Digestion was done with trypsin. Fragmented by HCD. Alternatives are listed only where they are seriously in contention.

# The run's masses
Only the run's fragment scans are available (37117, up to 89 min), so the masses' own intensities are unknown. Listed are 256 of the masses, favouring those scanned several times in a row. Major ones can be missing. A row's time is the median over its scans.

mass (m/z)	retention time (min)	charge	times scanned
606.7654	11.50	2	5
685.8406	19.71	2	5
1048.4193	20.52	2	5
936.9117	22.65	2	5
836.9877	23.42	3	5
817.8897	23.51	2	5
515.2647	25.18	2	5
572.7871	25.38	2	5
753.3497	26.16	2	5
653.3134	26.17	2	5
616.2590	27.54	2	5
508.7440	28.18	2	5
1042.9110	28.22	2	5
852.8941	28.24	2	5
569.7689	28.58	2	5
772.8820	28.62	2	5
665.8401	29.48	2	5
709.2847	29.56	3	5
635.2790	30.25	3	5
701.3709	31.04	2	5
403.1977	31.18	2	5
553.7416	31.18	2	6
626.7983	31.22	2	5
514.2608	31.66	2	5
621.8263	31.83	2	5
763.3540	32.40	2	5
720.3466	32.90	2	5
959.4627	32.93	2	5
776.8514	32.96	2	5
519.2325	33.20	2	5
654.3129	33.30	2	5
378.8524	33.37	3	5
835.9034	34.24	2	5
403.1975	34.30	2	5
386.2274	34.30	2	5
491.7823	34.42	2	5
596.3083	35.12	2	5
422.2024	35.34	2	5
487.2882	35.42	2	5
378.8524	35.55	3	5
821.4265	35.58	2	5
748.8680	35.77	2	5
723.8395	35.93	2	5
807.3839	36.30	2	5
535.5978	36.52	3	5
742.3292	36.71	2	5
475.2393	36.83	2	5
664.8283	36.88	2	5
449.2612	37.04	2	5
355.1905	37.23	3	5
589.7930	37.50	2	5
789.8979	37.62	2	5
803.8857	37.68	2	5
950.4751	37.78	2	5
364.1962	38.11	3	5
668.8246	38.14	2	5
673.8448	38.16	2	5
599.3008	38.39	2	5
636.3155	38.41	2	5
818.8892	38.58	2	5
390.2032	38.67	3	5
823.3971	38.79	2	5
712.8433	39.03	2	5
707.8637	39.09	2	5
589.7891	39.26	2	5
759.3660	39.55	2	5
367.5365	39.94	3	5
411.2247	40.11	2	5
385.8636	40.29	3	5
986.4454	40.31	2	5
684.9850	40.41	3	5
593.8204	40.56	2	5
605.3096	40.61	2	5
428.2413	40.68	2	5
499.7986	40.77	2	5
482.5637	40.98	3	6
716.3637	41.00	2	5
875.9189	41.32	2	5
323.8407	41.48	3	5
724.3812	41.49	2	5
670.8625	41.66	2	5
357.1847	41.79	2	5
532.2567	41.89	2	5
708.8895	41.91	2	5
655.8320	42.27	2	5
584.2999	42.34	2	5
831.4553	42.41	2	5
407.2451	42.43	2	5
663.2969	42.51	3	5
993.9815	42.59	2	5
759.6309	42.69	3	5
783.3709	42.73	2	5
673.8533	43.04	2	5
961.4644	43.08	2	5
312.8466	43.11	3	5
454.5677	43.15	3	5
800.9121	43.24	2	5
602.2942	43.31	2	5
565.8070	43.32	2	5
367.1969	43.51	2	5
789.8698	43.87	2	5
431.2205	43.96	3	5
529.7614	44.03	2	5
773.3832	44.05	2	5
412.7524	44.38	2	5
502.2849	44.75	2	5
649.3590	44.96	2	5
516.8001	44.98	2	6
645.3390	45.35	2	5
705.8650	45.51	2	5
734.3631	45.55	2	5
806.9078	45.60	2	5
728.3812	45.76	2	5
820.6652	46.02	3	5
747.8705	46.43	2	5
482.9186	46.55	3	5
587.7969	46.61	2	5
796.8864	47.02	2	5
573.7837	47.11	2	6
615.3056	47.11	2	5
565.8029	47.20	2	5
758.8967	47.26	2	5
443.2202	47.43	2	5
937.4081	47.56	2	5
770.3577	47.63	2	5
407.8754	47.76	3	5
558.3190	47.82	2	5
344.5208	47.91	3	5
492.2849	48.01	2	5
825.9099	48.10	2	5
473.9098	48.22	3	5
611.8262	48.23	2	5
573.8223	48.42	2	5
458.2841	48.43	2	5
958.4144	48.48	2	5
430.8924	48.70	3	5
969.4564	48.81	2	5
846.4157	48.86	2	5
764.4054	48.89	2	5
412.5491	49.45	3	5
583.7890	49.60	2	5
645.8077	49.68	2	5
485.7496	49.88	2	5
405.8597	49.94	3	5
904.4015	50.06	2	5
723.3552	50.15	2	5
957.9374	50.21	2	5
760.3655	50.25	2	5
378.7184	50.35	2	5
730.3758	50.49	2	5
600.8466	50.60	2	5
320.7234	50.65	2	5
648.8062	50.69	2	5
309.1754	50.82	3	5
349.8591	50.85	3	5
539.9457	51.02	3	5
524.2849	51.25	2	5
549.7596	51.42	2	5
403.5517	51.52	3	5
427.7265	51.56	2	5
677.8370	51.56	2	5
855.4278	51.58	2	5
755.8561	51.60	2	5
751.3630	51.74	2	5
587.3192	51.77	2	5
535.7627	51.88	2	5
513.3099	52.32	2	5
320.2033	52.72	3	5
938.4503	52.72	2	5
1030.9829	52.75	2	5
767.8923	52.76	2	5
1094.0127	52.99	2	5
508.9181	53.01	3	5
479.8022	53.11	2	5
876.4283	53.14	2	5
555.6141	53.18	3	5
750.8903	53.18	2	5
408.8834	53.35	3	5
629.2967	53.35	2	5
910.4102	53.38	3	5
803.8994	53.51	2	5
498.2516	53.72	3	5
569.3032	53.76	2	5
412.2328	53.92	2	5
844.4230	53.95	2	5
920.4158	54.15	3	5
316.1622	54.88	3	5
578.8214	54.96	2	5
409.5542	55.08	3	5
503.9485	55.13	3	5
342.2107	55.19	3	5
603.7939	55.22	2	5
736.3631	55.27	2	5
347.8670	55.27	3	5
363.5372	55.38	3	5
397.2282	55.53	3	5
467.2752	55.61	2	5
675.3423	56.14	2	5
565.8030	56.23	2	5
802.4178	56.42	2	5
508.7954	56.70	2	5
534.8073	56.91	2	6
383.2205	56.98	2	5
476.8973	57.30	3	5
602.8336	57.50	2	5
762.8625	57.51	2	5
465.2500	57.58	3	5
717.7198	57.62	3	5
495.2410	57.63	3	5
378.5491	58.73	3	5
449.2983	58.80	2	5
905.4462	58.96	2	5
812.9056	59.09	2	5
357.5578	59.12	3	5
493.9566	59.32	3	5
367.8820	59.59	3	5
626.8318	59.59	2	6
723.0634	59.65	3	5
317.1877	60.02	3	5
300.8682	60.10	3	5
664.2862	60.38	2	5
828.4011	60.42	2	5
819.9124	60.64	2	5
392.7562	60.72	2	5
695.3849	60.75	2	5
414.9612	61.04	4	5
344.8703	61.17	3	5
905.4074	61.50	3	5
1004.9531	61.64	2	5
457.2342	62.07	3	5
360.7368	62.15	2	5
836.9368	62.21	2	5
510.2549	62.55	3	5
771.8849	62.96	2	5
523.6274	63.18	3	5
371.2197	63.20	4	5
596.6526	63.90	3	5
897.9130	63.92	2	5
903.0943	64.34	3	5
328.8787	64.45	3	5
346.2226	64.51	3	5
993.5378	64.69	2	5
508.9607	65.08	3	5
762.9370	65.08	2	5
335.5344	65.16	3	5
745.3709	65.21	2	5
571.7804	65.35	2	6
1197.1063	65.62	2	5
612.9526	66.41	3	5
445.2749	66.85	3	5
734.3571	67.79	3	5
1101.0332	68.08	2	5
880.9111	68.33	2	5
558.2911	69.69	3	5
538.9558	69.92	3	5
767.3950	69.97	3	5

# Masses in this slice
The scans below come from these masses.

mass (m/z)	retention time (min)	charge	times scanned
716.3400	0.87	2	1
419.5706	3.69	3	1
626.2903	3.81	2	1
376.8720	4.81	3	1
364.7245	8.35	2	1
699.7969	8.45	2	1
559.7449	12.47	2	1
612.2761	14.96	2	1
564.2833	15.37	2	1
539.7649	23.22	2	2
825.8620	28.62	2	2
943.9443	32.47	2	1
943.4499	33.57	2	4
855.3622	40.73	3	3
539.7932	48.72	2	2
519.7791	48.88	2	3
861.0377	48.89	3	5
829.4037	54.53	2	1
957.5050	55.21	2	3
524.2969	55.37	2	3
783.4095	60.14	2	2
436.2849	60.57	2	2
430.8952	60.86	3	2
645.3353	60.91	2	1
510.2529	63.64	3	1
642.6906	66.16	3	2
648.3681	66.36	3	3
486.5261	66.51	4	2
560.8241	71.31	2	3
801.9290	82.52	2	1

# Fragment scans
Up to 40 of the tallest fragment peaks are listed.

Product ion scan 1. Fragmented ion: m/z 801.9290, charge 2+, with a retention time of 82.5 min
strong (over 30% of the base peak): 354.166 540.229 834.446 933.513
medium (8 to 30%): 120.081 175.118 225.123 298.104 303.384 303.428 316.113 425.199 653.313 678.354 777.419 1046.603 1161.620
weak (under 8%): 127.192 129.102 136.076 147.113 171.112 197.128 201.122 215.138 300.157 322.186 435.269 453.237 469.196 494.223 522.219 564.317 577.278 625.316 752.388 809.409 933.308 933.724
Suggested sequence: QLEADIVGVNEIFR
ID confidence: confident
Fragment annotation: 120.081: immonium F; 175.118: y1; 225.123: b2-NH3; 298.104: int EAD-H2O; 300.157: int ADI; 316.113: int EAD; 322.186: y2; 354.166: b3-NH3; 425.199: b4-NH3; 435.269: y3; 540.229: b5-NH3; 564.317: y4; 653.313: b6-NH3; 678.354: y5; 752.388: b7-NH3; 777.419: y6; 809.409: b8-NH3; 834.446: y7; 933.513: y8; 1046.603: y9; 1161.620: y10

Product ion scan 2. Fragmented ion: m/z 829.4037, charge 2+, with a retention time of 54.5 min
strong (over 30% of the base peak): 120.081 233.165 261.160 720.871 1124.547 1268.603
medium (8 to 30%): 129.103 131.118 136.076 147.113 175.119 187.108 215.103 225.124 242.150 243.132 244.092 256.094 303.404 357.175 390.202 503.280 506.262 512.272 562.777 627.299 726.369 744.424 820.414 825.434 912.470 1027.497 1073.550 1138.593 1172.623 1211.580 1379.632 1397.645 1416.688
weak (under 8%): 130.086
Suggested sequence: FLEGSPDSVVDTTYK
ID confidence: confident
Fragment annotation: 120.081: immonium F; 129.103: y1-H2O; 130.086: y1-NH3; 136.076: immonium Y; 147.113: y1; 187.108: int SV; 215.103: int VD; 225.124: int LE-H2O; 233.165: a2; 243.132: int LE; 261.160: b2; 390.202: b3; 512.272: y4; 562.777: y10 2+; 627.299: y5; 726.369: y6; 825.434: y7; 912.470: y8; 1027.497: y9; 1124.547: y10; 1211.580: y11; 1268.603: y12; 1379.632: y13-H2O; 1397.645: y13
Likely interfering peptide: LQDEVDDVQLNLEK, 2+, precursor 829.42. Ions: 242.150: b2; 357.175: b3; 503.280: y4; 744.424: y6; 1073.550: y9; 1172.623: y10; 1416.688: y12

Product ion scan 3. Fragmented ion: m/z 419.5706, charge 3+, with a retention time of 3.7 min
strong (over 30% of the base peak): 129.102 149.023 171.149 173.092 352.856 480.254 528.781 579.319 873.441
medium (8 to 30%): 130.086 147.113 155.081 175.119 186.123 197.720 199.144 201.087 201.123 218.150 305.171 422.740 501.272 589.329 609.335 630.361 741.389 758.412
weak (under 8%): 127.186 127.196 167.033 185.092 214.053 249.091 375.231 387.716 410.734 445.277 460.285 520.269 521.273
Suggested sequence: VVGKDQGQNLAK
ID confidence: confident
Fragment annotation: 129.102: y1-H2O; 130.086: y1-NH3; 147.113: y1; 171.149: a2; 186.123: int GK; 199.144: b2; 201.123: y2-NH3; 218.150: y2; 305.171: b6-H2O 2+; 445.277: y4; 501.272: y9 2+; 521.273: y10-NH3 2+; 579.319: y11 2+; 609.335: b6-H2O; 630.361: y6; 741.389: y7-NH3; 758.412: y7; 873.441: y8

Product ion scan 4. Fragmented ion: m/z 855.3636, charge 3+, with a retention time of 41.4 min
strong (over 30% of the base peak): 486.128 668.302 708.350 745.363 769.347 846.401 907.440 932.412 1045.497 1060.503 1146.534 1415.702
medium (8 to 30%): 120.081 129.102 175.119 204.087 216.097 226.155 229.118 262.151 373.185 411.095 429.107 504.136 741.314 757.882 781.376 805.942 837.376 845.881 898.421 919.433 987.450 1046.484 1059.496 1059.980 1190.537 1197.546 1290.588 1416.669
Suggested sequence: C[Pyro-carbamidomethyl]DSTGSC[Carbamidomethyl]PSDVPKGDTATPEC[Carbamidomethyl]ALR
ID confidence: unlikely
Fragment annotation: 175.119: y1; 226.155: int PK; 373.185: y6 2+; 429.107: b4-H2O; 486.128: b5-H2O; 504.136: b5; 708.350: y13 2+; 745.363: y6; 757.882: y14 2+; 769.347: y22 3+; 846.401: y7; 898.421: y17-H2O 2+; 907.440: y17 2+; 987.450: y18 2+; 1059.496: y20 2+; 1190.537: y11; 1415.702: y13

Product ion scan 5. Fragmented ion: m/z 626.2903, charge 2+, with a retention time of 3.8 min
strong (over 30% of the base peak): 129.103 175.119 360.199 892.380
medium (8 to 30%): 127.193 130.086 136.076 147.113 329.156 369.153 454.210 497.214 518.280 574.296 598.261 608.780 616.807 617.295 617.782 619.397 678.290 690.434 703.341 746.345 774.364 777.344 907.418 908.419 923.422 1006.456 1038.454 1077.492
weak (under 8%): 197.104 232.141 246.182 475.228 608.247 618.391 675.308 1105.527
Suggested sequence: GRDGYEVDGQR
ID confidence: confident
Fragment annotation: 136.076: immonium Y; 175.119: y1; 197.104: b2-NH3; 329.156: b3; 360.199: y3; 369.153: b4-NH3; 475.228: y4; 574.296: y5; 617.295: prec-H2O 2+; 617.782: prec-NH3 2+; 678.290: b6; 703.341: y6; 777.344: b7; 892.380: b8; 923.422: y8; 1038.454: y9

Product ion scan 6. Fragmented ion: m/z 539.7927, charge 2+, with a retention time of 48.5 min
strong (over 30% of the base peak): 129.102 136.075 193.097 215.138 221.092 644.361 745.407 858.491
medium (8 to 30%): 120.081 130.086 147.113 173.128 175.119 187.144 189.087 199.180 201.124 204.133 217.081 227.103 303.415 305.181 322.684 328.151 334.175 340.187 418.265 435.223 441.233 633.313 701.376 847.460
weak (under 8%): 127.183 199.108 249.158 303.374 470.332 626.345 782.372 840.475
Suggested sequence: GYITPEITGK
ID confidence: confident
Fragment annotation: 129.102: y1-H2O; 130.086: y1-NH3; 136.075: immonium Y; 147.113: y1; 187.144: int IT-CO; 193.097: a2; 199.108: int TP; 204.133: y2; 215.138: int IT; 221.092: b2; 227.103: int PE; 305.181: y3; 322.684: y6 2+; 328.151: int TPE; 334.175: b3; 340.187: int PEI; 418.265: y4; 435.223: b4; 441.233: int ITPE; 626.345: y6-H2O; 644.361: y6; 745.407: y7; 840.475: y8-H2O; 858.491: y8

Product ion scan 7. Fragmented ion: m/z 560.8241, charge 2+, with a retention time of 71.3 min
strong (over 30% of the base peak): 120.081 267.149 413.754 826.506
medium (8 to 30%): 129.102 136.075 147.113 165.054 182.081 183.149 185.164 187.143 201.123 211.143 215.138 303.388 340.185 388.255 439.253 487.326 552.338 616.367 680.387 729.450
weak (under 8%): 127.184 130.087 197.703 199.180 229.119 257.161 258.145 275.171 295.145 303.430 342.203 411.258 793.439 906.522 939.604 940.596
Suggested sequence: FFPLEVLQK
ID confidence: confident
Fragment annotation: 120.081: immonium F; 129.102: y1-H2O; 130.087: y1-NH3; 147.113: y1; 183.149: int PL-CO; 201.123: int EV-CO; 211.143: int PL; 229.119: int EV; 257.161: y2-H2O; 258.145: y2-NH3; 267.149: a2; 275.171: y2; 295.145: b2; 340.185: int PLE; 342.203: int LEV; 388.255: y3; 413.754: y7 2+; 439.253: int PLEV; 487.326: y4; 552.338: int PLEVL; 616.367: y5; 729.450: y6; 826.506: y7

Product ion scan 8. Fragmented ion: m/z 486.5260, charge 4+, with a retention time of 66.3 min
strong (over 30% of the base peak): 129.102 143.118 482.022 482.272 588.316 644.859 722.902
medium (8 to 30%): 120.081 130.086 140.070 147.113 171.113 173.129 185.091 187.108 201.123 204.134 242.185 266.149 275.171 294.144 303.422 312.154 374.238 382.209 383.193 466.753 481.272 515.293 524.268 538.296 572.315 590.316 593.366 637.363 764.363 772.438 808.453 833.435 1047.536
Suggested sequence: QTVAVGVIKDVDKSEVAGK
ID confidence: confident
Fragment annotation: 129.102: y1-H2O; 130.086: y1-NH3; 143.118: int VA-CO; 147.113: y1; 171.113: int VA; 173.129: int TV-CO; 187.108: y2-NH3; 201.123: int TV; 204.134: y2; 242.185: int IK; 275.171: y3; 312.154: b3-NH3; 374.238: y4; 382.209: b4-H2O; 383.193: b4-NH3; 466.753: y9 2+; 481.272: b5-H2O; 482.022: prec-H2O 4+; 482.272: y14 3+; 515.293: y15 3+; 524.268: y10 2+; 538.296: b6-H2O; 588.316: y11 2+; 590.316: y6; 637.363: b7-H2O; 644.859: y12 2+; 722.902: y14 2+; 772.438: y15 2+; 833.435: y8; 1047.536: y10

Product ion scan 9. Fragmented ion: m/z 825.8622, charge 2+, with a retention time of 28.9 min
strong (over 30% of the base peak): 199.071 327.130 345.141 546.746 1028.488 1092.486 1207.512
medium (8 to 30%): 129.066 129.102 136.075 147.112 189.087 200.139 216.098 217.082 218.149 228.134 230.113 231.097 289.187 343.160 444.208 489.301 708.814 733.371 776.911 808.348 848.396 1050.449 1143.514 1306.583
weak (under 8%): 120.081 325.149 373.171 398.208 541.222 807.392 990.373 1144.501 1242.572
Suggested sequence: DTQVDPM[Oxidation]DEDSLAAK
ID confidence: confident
Fragment annotation: 129.102: y1-H2O; 147.112: y1; 189.087: a2; 199.071: b2-H2O; 200.139: y2-H2O; 217.082: b2; 218.149: y2; 228.134: int QV; 230.113: int TQ; 289.187: y3; 327.130: b3-H2O; 343.160: int QVD; 345.141: b3; 444.208: b4; 489.301: y5; 541.222: b5-H2O; 546.746: y10 2+; 708.814: y13-H2O 2+; 733.371: y7; 848.396: y8; 1028.488: y10-CH4SO; 1092.486: y10; 1143.514: y11-CH4SO; 1207.512: y11; 1306.583: y12

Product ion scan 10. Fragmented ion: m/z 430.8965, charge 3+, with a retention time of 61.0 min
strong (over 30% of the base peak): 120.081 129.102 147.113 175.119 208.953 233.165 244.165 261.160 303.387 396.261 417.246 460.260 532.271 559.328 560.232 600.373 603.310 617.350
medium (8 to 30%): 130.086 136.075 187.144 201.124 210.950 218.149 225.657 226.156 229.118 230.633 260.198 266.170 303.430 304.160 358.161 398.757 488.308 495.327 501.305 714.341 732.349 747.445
Suggested sequence: KDNSDIEDIIK at M+1
ID confidence: probable
Fragment annotation: 129.102: y1-H2O; 130.086: y1-NH3; 147.113: y1; 187.144: y3 2+; 260.198: y2; 488.308: y4; 560.232: b5; 617.350: y5

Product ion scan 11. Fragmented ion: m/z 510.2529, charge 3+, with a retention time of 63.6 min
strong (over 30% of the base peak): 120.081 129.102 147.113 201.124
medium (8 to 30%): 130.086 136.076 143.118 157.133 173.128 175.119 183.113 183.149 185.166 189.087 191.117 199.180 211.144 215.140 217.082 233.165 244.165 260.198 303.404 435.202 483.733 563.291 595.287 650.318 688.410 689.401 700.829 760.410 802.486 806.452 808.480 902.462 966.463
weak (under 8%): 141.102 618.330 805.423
Suggested sequence: KPAEHPPYSDM[Oxidation]IK
ID confidence: probable
Fragment annotation: 129.102: y1-H2O; 130.086: y1-NH3; 136.076: immonium Y; 147.113: y1; 260.198: y2; 435.202: y7 2+; 483.733: y8 2+; 563.291: b5; 700.829: y12 2+; 902.462: b8-H2O; 966.463: y8

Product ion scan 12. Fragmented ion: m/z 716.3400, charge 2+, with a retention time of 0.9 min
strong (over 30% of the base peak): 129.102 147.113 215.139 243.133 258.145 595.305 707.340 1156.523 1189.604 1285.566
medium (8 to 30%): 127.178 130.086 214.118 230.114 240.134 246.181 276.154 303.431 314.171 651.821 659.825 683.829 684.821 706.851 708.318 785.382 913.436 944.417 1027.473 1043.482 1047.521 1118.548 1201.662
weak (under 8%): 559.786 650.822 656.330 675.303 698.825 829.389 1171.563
Suggested sequence: ELAARDEQNEEK
ID confidence: confident
Fragment annotation: 129.102: y1-H2O; 130.086: y1-NH3; 147.113: y1; 215.139: a2; 243.133: b2; 258.145: y2-H2O; 276.154: y2; 314.171: b3; 651.821: y11 2+; 656.330: b6; 707.340: prec-H2O 2+; 785.382: b7; 913.436: b8; 1027.473: b9; 1156.523: b10; 1285.566: b11

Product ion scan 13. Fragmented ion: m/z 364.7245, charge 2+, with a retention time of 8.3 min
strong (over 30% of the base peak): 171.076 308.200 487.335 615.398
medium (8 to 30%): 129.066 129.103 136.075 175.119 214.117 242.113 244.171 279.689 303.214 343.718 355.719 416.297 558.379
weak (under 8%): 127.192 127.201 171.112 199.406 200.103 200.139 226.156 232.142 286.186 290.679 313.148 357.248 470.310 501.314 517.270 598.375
Suggested sequence: [Acetyl]-AGAALKR
ID confidence: confident
Fragment annotation: 129.066: int GA; 171.076: b2; 175.119: y1; 200.103: int GAA; 214.117: a3; 242.113: b3; 244.171: y4 2+; 279.689: y5 2+; 286.186: y2-NH3; 303.214: y2; 308.200: y6 2+; 313.148: b4; 355.719: prec-H2O 2+; 416.297: y3; 470.310: y4-NH3; 487.335: y4; 615.398: y6

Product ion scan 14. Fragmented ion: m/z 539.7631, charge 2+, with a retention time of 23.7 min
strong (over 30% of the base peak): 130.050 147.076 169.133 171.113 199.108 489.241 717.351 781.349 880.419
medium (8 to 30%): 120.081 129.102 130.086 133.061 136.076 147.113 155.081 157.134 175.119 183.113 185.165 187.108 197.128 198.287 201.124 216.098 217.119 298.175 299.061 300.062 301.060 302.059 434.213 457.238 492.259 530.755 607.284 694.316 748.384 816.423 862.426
Suggested sequence: TPVSSDM[Oxidation]LGR
ID confidence: confident
Fragment annotation: 171.113: a2; 175.119: y1; 199.108: b2; 298.175: b3; 457.238: y9-CH4SO 2+; 489.241: y9 2+; 492.259: y4; 530.755: prec-H2O 2+; 607.284: y5; 694.316: y6; 717.351: y7-CH4SO; 781.349: y7; 816.423: y8-CH4SO; 880.419: y8

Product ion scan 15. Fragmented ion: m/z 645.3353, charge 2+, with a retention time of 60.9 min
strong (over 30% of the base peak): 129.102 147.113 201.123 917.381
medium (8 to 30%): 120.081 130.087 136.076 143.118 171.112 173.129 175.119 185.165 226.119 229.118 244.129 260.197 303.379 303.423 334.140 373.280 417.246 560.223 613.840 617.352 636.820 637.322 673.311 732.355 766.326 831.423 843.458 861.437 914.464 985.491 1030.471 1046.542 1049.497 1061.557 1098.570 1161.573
Suggested sequence: KDNSDIEDIIK
ID confidence: confident
Fragment annotation: 129.102: y1-H2O; 130.087: y1-NH3; 147.113: y1; 226.119: b2-H2O; 244.129: b2; 260.197: y2; 373.280: y3; 560.223: b5; 617.352: y5; 636.820: prec-NH3 2+; 637.322: prec-NH3 2+ isotope; 673.311: b6; 917.381: b8; 1030.471: b9; 1046.542: y9; 1161.573: y10

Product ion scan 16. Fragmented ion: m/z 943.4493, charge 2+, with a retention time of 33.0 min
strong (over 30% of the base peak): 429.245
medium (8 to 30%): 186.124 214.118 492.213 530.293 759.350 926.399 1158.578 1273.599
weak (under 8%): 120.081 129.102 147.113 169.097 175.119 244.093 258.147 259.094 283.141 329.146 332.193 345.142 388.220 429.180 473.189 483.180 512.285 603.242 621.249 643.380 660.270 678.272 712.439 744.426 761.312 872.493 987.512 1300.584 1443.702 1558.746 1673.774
Suggested sequence: NVDNGLDGNDQTLTPGQK
ID confidence: confident
Fragment annotation: 129.102: y1-H2O; 147.113: y1; 186.124: a2; 214.118: b2; 244.093: int DQ; 258.147: y2-NH3; 283.141: int PGQ; 329.146: b3; 332.193: y3; 345.142: int DQT; 429.245: y4; 483.180: b5-NH3; 512.285: y5-H2O; 530.293: y5; 643.380: y6; 744.426: y7; 872.493: y8; 987.512: y9; 1158.578: y11; 1273.599: y12; 1443.702: y14

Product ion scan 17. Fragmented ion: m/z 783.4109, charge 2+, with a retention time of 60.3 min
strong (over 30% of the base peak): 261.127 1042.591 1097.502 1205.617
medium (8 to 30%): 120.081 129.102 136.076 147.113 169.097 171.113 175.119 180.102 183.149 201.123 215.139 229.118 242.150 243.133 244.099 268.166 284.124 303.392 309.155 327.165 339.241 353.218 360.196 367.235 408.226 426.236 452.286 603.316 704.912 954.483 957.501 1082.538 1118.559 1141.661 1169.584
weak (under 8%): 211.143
Suggested sequence: ELLQQDVESLTYK
ID confidence: probable
Fragment annotation: 129.102: y1-H2O; 136.076: immonium Y; 147.113: y1; 215.139: a2; 243.133: b2; 954.483: y8; 1082.538: y9

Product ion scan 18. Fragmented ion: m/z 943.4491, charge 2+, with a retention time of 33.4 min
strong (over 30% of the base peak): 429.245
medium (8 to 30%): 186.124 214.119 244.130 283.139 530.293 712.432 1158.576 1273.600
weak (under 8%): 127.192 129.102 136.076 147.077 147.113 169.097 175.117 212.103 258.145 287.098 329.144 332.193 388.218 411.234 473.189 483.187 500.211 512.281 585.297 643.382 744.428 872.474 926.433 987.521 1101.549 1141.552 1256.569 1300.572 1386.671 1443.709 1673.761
Same precursor as scan 16 and at about the same time. Shared peaks include that scan's y5, y6, y7, y8, y9, y11, y12 and y14.
Suggested sequence: NVDNGLDGNDQTLTPGQK
ID confidence: confident
Fragment annotation: 129.102: y1-H2O; 147.113: y1; 186.124: a2; 214.119: b2; 258.145: y2-NH3; 283.139: int PGQ; 287.098: int DNG; 329.144: b3; 332.193: y3; 411.234: y4-H2O; 429.245: y4; 483.187: b5-NH3; 500.211: b5; 512.281: y5-H2O; 530.293: y5; 643.382: y6; 744.428: y7; 872.474: y8; 987.521: y9; 1101.549: y10; 1141.552: y11-NH3; 1158.576: y11; 1256.569: y12-NH3; 1273.600: y12; 1386.671: y13; 1443.709: y14

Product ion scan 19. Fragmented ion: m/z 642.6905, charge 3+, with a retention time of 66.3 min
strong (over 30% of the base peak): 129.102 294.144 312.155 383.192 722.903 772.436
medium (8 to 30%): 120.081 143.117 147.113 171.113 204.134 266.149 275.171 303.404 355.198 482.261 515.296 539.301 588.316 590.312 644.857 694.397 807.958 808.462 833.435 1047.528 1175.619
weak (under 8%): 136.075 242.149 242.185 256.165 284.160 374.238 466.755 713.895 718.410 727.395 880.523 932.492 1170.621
Relative to scan 8, this peptide measures about 17.03 Da lighter. Recurring here: that scan's y6, y8, y9 2+, y10, y11 2+, y12 2+, y14 2+ and y15 2+.
Suggested sequence: [Gln->pyro-Glu]-QTVAVGVIKDVDKSEVAGK
ID confidence: confident
Fragment annotation: 129.102: y1-H2O; 143.117: int VA-CO; 147.113: y1; 171.113: int VA; 204.134: y2; 242.185: int IK; 256.165: int VGV; 275.171: y3; 284.160: a3; 294.144: b3-H2O; 312.155: b3; 355.198: a4; 374.238: y4; 383.192: b4; 466.755: y9 2+; 482.261: b5; 588.316: y11 2+; 590.312: y6; 644.857: y12 2+; 694.397: y13 2+; 713.895: y14-H2O 2+; 718.410: y7; 722.903: y14 2+; 772.436: y15 2+; 807.958: y16 2+; 808.462: y16 2+ isotope; 833.435: y8; 1047.528: y10; 1175.619: y11

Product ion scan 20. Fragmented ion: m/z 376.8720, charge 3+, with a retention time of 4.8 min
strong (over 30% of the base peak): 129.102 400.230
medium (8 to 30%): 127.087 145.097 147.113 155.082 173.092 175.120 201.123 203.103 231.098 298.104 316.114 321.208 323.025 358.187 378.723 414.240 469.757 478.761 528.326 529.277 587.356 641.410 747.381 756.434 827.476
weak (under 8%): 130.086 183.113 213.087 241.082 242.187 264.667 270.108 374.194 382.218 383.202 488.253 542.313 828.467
Suggested sequence: ATEADLKPQR
ID confidence: confident
Fragment annotation: 145.097: a2; 155.082: b2-H2O; 173.092: b2; 175.120: y1; 203.103: int TE-CO; 213.087: int TE-H2O; 231.098: int TE; 242.187: int LK; 264.667: y4 2+; 298.104: int EAD-H2O; 316.114: int EAD; 321.208: y5 2+; 378.723: y6 2+; 382.218: y3-H2O; 383.202: y3-NH3; 400.230: y3; 414.240: y7 2+; 469.757: y8-H2O 2+; 478.761: y8 2+; 528.326: y4; 529.277: y9 2+; 641.410: y5; 756.434: y6; 827.476: y7

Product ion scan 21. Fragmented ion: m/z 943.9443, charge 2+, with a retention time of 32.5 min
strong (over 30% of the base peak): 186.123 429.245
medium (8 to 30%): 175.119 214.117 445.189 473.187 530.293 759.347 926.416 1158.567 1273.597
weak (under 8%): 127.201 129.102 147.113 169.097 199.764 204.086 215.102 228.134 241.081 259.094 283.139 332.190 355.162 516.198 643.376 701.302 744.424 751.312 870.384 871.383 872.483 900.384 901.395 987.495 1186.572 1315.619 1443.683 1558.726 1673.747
Against scan 16, the neutral mass is about 0.99 Da heavier. The peaks in common include that scan's y5, y6, y7, y8, y9, y11, y12 and y14.
Suggested sequence: NVDN[Deamidated]GLDGNDQTLTPGQK
ID confidence: confident
Fragment annotation: 129.102: y1-H2O; 147.113: y1; 186.123: a2; 214.117: b2; 215.102: int VD; 283.139: int PGQ; 332.190: y3; 429.245: y4; 530.293: y5; 643.376: y6; 744.424: y7; 872.483: y8; 987.495: y9; 1158.567: y11; 1273.597: y12; 1443.683: y14; 1558.726: y15; 1673.747: y16

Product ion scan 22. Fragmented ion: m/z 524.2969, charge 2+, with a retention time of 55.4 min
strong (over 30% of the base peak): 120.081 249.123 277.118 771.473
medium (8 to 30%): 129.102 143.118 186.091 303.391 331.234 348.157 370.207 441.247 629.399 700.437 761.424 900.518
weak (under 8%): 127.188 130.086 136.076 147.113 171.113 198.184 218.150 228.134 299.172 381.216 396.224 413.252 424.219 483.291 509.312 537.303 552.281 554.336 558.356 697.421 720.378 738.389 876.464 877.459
Suggested sequence: FEAAANLIAK
ID confidence: confident
Fragment annotation: 120.081: immonium F; 129.102: y1-H2O; 130.086: y1-NH3; 147.113: y1; 218.150: y2; 228.134: int NL; 249.123: a2; 277.118: b2; 299.172: int ANL; 331.234: y3; 348.157: b3; 370.207: int AANL; 558.356: y5; 629.399: y6; 700.437: y7; 771.473: y8; 900.518: y9

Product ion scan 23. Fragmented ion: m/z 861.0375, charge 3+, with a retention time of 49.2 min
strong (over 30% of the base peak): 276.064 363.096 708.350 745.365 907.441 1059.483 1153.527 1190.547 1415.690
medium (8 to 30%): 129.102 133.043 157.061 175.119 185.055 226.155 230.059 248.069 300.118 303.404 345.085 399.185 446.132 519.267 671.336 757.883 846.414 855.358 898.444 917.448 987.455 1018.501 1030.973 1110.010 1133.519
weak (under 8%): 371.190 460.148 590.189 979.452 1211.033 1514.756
Suggested sequence: C[Carbamidomethyl]DSTGSC[Carbamidomethyl]PSDVPKGDTATPEC[Carbamidomethyl]ALR
ID confidence: confident
Fragment annotation: 133.043: a1; 175.119: y1; 226.155: int PK; 248.069: a2; 276.064: b2; 300.118: int PSD; 345.085: b3-H2O; 363.096: b3; 371.190: int TATP; 399.185: int PSDV; 446.132: b4-H2O; 460.148: int C[Carbamidomethyl]PSD; 519.267: y4; 590.189: b6-H2O; 708.350: y13 2+; 745.365: y6; 757.883: y14 2+; 846.414: y7; 855.358: prec-NH3 3+; 898.444: y17-H2O 2+; 907.441: y17 2+; 917.448: y8; 987.455: y18 2+; 1018.501: y9; 1030.973: y19 2+; 1059.483: y20 2+; 1110.010: y21 2+; 1133.519: y10; 1153.527: y22 2+; 1190.547: y11; 1211.033: y23 2+; 1415.690: y13; 1514.756: y14

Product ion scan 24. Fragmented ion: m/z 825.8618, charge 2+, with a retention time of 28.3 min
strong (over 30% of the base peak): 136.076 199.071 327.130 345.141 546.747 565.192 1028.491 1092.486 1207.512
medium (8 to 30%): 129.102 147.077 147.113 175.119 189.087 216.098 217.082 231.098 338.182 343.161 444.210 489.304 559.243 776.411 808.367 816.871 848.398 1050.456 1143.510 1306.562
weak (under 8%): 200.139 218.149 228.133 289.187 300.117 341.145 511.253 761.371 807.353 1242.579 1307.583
The same precursor as scan 9. Recurring here: that scan's y1, y2, y3, y5, y8, y10, y10 2+ and y11.
Suggested sequence: DTQVDPM[Oxidation]DEDSLAAK
ID confidence: confident
Fragment annotation: 129.102: y1-H2O; 147.113: y1; 189.087: a2; 199.071: b2-H2O; 200.139: y2-H2O; 217.082: b2; 218.149: y2; 228.133: int QV; 289.187: y3; 327.130: b3-H2O; 343.161: int QVD; 345.141: b3; 444.210: b4; 489.304: y5; 546.747: y10 2+; 848.398: y8; 1028.491: y10-CH4SO; 1092.486: y10; 1143.510: y11-CH4SO; 1207.512: y11; 1242.579: y12-CH4SO

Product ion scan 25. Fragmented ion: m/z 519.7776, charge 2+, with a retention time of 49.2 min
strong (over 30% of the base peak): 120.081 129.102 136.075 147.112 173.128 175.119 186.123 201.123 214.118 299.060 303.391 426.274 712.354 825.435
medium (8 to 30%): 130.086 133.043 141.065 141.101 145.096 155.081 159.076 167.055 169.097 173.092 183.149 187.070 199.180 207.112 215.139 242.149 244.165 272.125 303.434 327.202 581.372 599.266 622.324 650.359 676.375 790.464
Suggested sequence: NVLLSSYDK
ID confidence: confident
Fragment annotation: 129.102: y1-H2O; 130.086: y1-NH3; 136.075: immonium Y; 147.112: y1; 186.123: a2; 214.118: b2; 327.202: b3; 599.266: y5; 712.354: y6; 825.435: y7

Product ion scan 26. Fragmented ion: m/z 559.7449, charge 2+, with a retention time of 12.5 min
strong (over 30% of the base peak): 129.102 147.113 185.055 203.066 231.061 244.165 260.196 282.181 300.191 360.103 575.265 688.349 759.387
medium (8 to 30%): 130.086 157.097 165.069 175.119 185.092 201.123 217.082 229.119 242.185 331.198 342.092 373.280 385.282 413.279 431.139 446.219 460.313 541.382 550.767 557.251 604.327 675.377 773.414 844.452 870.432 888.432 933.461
Suggested sequence: DDEAIEDSPK
ID confidence: confident
Fragment annotation: 129.102: y1-H2O; 130.086: y1-NH3; 147.113: y1; 157.097: int SP-CO; 185.092: int SP; 203.066: a2; 231.061: b2; 244.165: y2; 331.198: y3; 342.092: b3-H2O; 360.103: b3; 431.139: b4; 446.219: y4; 557.251: y5-H2O; 575.265: y5; 688.349: y6; 759.387: y7; 888.432: y8

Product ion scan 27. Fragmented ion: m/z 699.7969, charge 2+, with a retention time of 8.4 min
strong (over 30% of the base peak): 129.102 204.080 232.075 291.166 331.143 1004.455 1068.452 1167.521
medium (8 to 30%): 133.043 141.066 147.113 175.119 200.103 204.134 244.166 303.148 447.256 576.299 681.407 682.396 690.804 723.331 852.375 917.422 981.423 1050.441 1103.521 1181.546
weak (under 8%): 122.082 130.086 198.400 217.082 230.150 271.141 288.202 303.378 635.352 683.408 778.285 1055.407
Suggested sequence: C[Carbamidomethyl]AVSEEM[Oxidation]EGVSGK
ID confidence: confident
Fragment annotation: 129.102: y1-H2O; 130.086: y1-NH3; 133.043: a1; 147.113: y1; 204.080: a2; 204.134: y2; 217.082: int SE; 232.075: b2; 291.166: y3; 303.148: a3; 331.143: b3; 447.256: y5; 576.299: y6; 723.331: y7; 852.375: y8; 917.422: y9-CH4SO; 981.423: y9; 1004.455: y10-CH4SO; 1050.441: y10-H2O; 1068.452: y10; 1103.521: y11-CH4SO; 1167.521: y11

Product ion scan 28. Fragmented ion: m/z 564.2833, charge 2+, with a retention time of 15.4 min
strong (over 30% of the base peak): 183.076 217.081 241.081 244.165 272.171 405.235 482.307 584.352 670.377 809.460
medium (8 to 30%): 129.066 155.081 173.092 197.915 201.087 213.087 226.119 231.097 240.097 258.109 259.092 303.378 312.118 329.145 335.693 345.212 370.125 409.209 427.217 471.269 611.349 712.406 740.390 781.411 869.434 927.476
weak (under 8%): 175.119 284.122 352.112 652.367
Suggested sequence: EAEQPDLTPK
ID confidence: likely
Fragment annotation: 173.092: a2; 183.076: b2-H2O; 201.087: b2; 244.165: y2; 312.118: b3-H2O; 329.145: int AEQ; 335.693: y6 2+; 345.212: y3; 427.217: int PDLT; 652.367: y6-H2O; 670.377: y6; 781.411: y7-NH3; 927.476: y8

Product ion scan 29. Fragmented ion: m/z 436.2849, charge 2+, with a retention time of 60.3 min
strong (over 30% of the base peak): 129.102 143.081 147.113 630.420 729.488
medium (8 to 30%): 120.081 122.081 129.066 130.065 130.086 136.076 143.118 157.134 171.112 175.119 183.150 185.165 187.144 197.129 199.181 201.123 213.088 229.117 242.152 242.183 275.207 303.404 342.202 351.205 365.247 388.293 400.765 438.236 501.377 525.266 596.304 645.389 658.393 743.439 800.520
Suggested sequence: AAVELIKK
ID confidence: possible
Other candidates: AAVELLKK [possible]
Fragment annotation for the leading candidate: 129.102: y1-H2O; 130.086: y1-NH3; 143.081: b2; 147.113: y1; 242.152: b3; 275.207: y2; 342.202: int VEL; 365.247: y6 2+; 388.293: y3; 400.765: y7 2+; 501.377: y4; 630.420: y5; 729.488: y6; 800.520: y7

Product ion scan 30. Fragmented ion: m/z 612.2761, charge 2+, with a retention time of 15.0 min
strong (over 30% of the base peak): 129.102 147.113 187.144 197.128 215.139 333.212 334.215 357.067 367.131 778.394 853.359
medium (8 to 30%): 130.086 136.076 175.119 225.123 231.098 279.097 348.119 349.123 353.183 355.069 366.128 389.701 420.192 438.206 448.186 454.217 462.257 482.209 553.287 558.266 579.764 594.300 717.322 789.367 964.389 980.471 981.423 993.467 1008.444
Suggested sequence: ELQDEM[Oxidation]DSLK
ID confidence: probable
Fragment annotation: 129.102: y1-H2O; 130.086: y1-NH3; 147.113: y1; 215.139: a2; 225.123: b2-H2O; 353.183: b3-H2O; 462.257: y4; 482.209: y8-H2O 2+; 789.367: y7-CH4SO; 853.359: y7; 964.389: y8-NH3; 981.423: y8

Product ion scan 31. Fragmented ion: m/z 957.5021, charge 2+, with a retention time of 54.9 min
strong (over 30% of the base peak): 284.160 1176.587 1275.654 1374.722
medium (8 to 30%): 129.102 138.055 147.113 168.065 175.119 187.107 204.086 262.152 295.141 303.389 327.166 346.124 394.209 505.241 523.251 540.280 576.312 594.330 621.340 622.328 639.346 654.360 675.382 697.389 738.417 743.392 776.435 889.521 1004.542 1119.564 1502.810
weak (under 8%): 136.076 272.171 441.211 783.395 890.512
Suggested sequence: VGGPTQVVGDDLTVTNVSR
ID confidence: confident
Fragment annotation: 129.102: a2; 175.119: y1; 187.107: int VS; 262.152: y2; 327.166: int PTQ; 394.209: b5-H2O; 523.251: b6-NH3; 540.280: b6; 576.312: y5; 621.340: b7-H2O; 622.328: b7-NH3; 639.346: b7; 675.382: y6; 738.417: b8; 743.392: y14-NH3 2+; 776.435: y7; 889.521: y8; 1004.542: y9; 1119.564: y10; 1176.587: y11; 1275.654: y12; 1374.722: y13; 1502.810: y14

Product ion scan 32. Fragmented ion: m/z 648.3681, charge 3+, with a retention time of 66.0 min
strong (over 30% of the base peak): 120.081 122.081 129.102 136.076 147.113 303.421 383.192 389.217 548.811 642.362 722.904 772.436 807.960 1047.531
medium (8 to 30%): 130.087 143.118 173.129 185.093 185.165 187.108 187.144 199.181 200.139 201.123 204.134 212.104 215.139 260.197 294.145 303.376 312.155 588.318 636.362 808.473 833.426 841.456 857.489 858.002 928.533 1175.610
Same neutral mass as scan 8, at another charge and at about the same time. Shared peaks include that scan's y1, y2, y8, y10, y11 2+, y14 2+ and y15 2+.
Suggested sequence: QTVAVGVIKDVDKSEVAGK
ID confidence: confident
Fragment annotation: 129.102: y1-H2O; 130.087: y1-NH3; 147.113: y1; 173.129: int TV-CO; 187.108: y2-NH3; 201.123: int TV; 204.134: y2; 212.104: b2-H2O; 312.155: b3-NH3; 383.192: b4-NH3; 588.318: y11 2+; 642.362: prec-H2O 3+; 722.904: y14 2+; 772.436: y15 2+; 807.960: y16 2+; 833.426: y8; 857.489: y17 2+; 1047.531: y10

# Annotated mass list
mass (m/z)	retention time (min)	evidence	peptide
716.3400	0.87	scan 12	ELAARDEQNEEK
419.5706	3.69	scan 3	VVGKDQGQNLAK
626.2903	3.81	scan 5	GRDGYEVDGQR
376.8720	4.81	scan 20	ATEADLKPQR
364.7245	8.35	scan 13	[Acetyl]-AGAALKR
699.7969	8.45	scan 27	C[Carbamidomethyl]AVSEEM[Oxidation]EGVSGK
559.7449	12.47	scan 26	DDEAIEDSPK
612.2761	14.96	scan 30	ELQDEM[Oxidation]DSLK
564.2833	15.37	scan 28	EAEQPDLTPK (uncertain)
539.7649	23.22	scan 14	TPVSSDM[Oxidation]LGR
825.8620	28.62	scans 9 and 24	DTQVDPM[Oxidation]DEDSLAAK
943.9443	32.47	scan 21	NVDN[Deamidated]GLDGNDQTLTPGQK
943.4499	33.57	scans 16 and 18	NVDNGLDGNDQTLTPGQK
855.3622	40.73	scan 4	C[Pyro-carbamidomethyl]DSTGSC[Carbamidomethyl]PSDVPKGDTATPEC[Carbamidomethyl]ALR (only a guess)
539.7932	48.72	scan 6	GYITPEITGK
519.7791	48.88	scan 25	NVLLSSYDK
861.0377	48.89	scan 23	C[Carbamidomethyl]DSTGSC[Carbamidomethyl]PSDVPKGDTATPEC[Carbamidomethyl]ALR
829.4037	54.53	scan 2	FLEGSPDSVVDTTYK
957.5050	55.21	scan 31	VGGPTQVVGDDLTVTNVSR
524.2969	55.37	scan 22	FEAAANLIAK
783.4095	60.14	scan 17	ELLQQDVESLTYK
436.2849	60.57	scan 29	AAVELIKK (I or L uncertain)
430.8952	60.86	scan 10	KDNSDIEDIIK at M+1
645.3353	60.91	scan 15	KDNSDIEDIIK
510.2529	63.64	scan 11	KPAEHPPYSDM[Oxidation]IK
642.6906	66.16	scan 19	[Gln->pyro-Glu]-QTVAVGVIKDVDKSEVAGK
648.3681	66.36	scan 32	QTVAVGVIKDVDKSEVAGK
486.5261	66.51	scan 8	QTVAVGVIKDVDKSEVAGK
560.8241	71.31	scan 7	FFPLEVLQK
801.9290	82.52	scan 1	QLEADIVGVNEIFR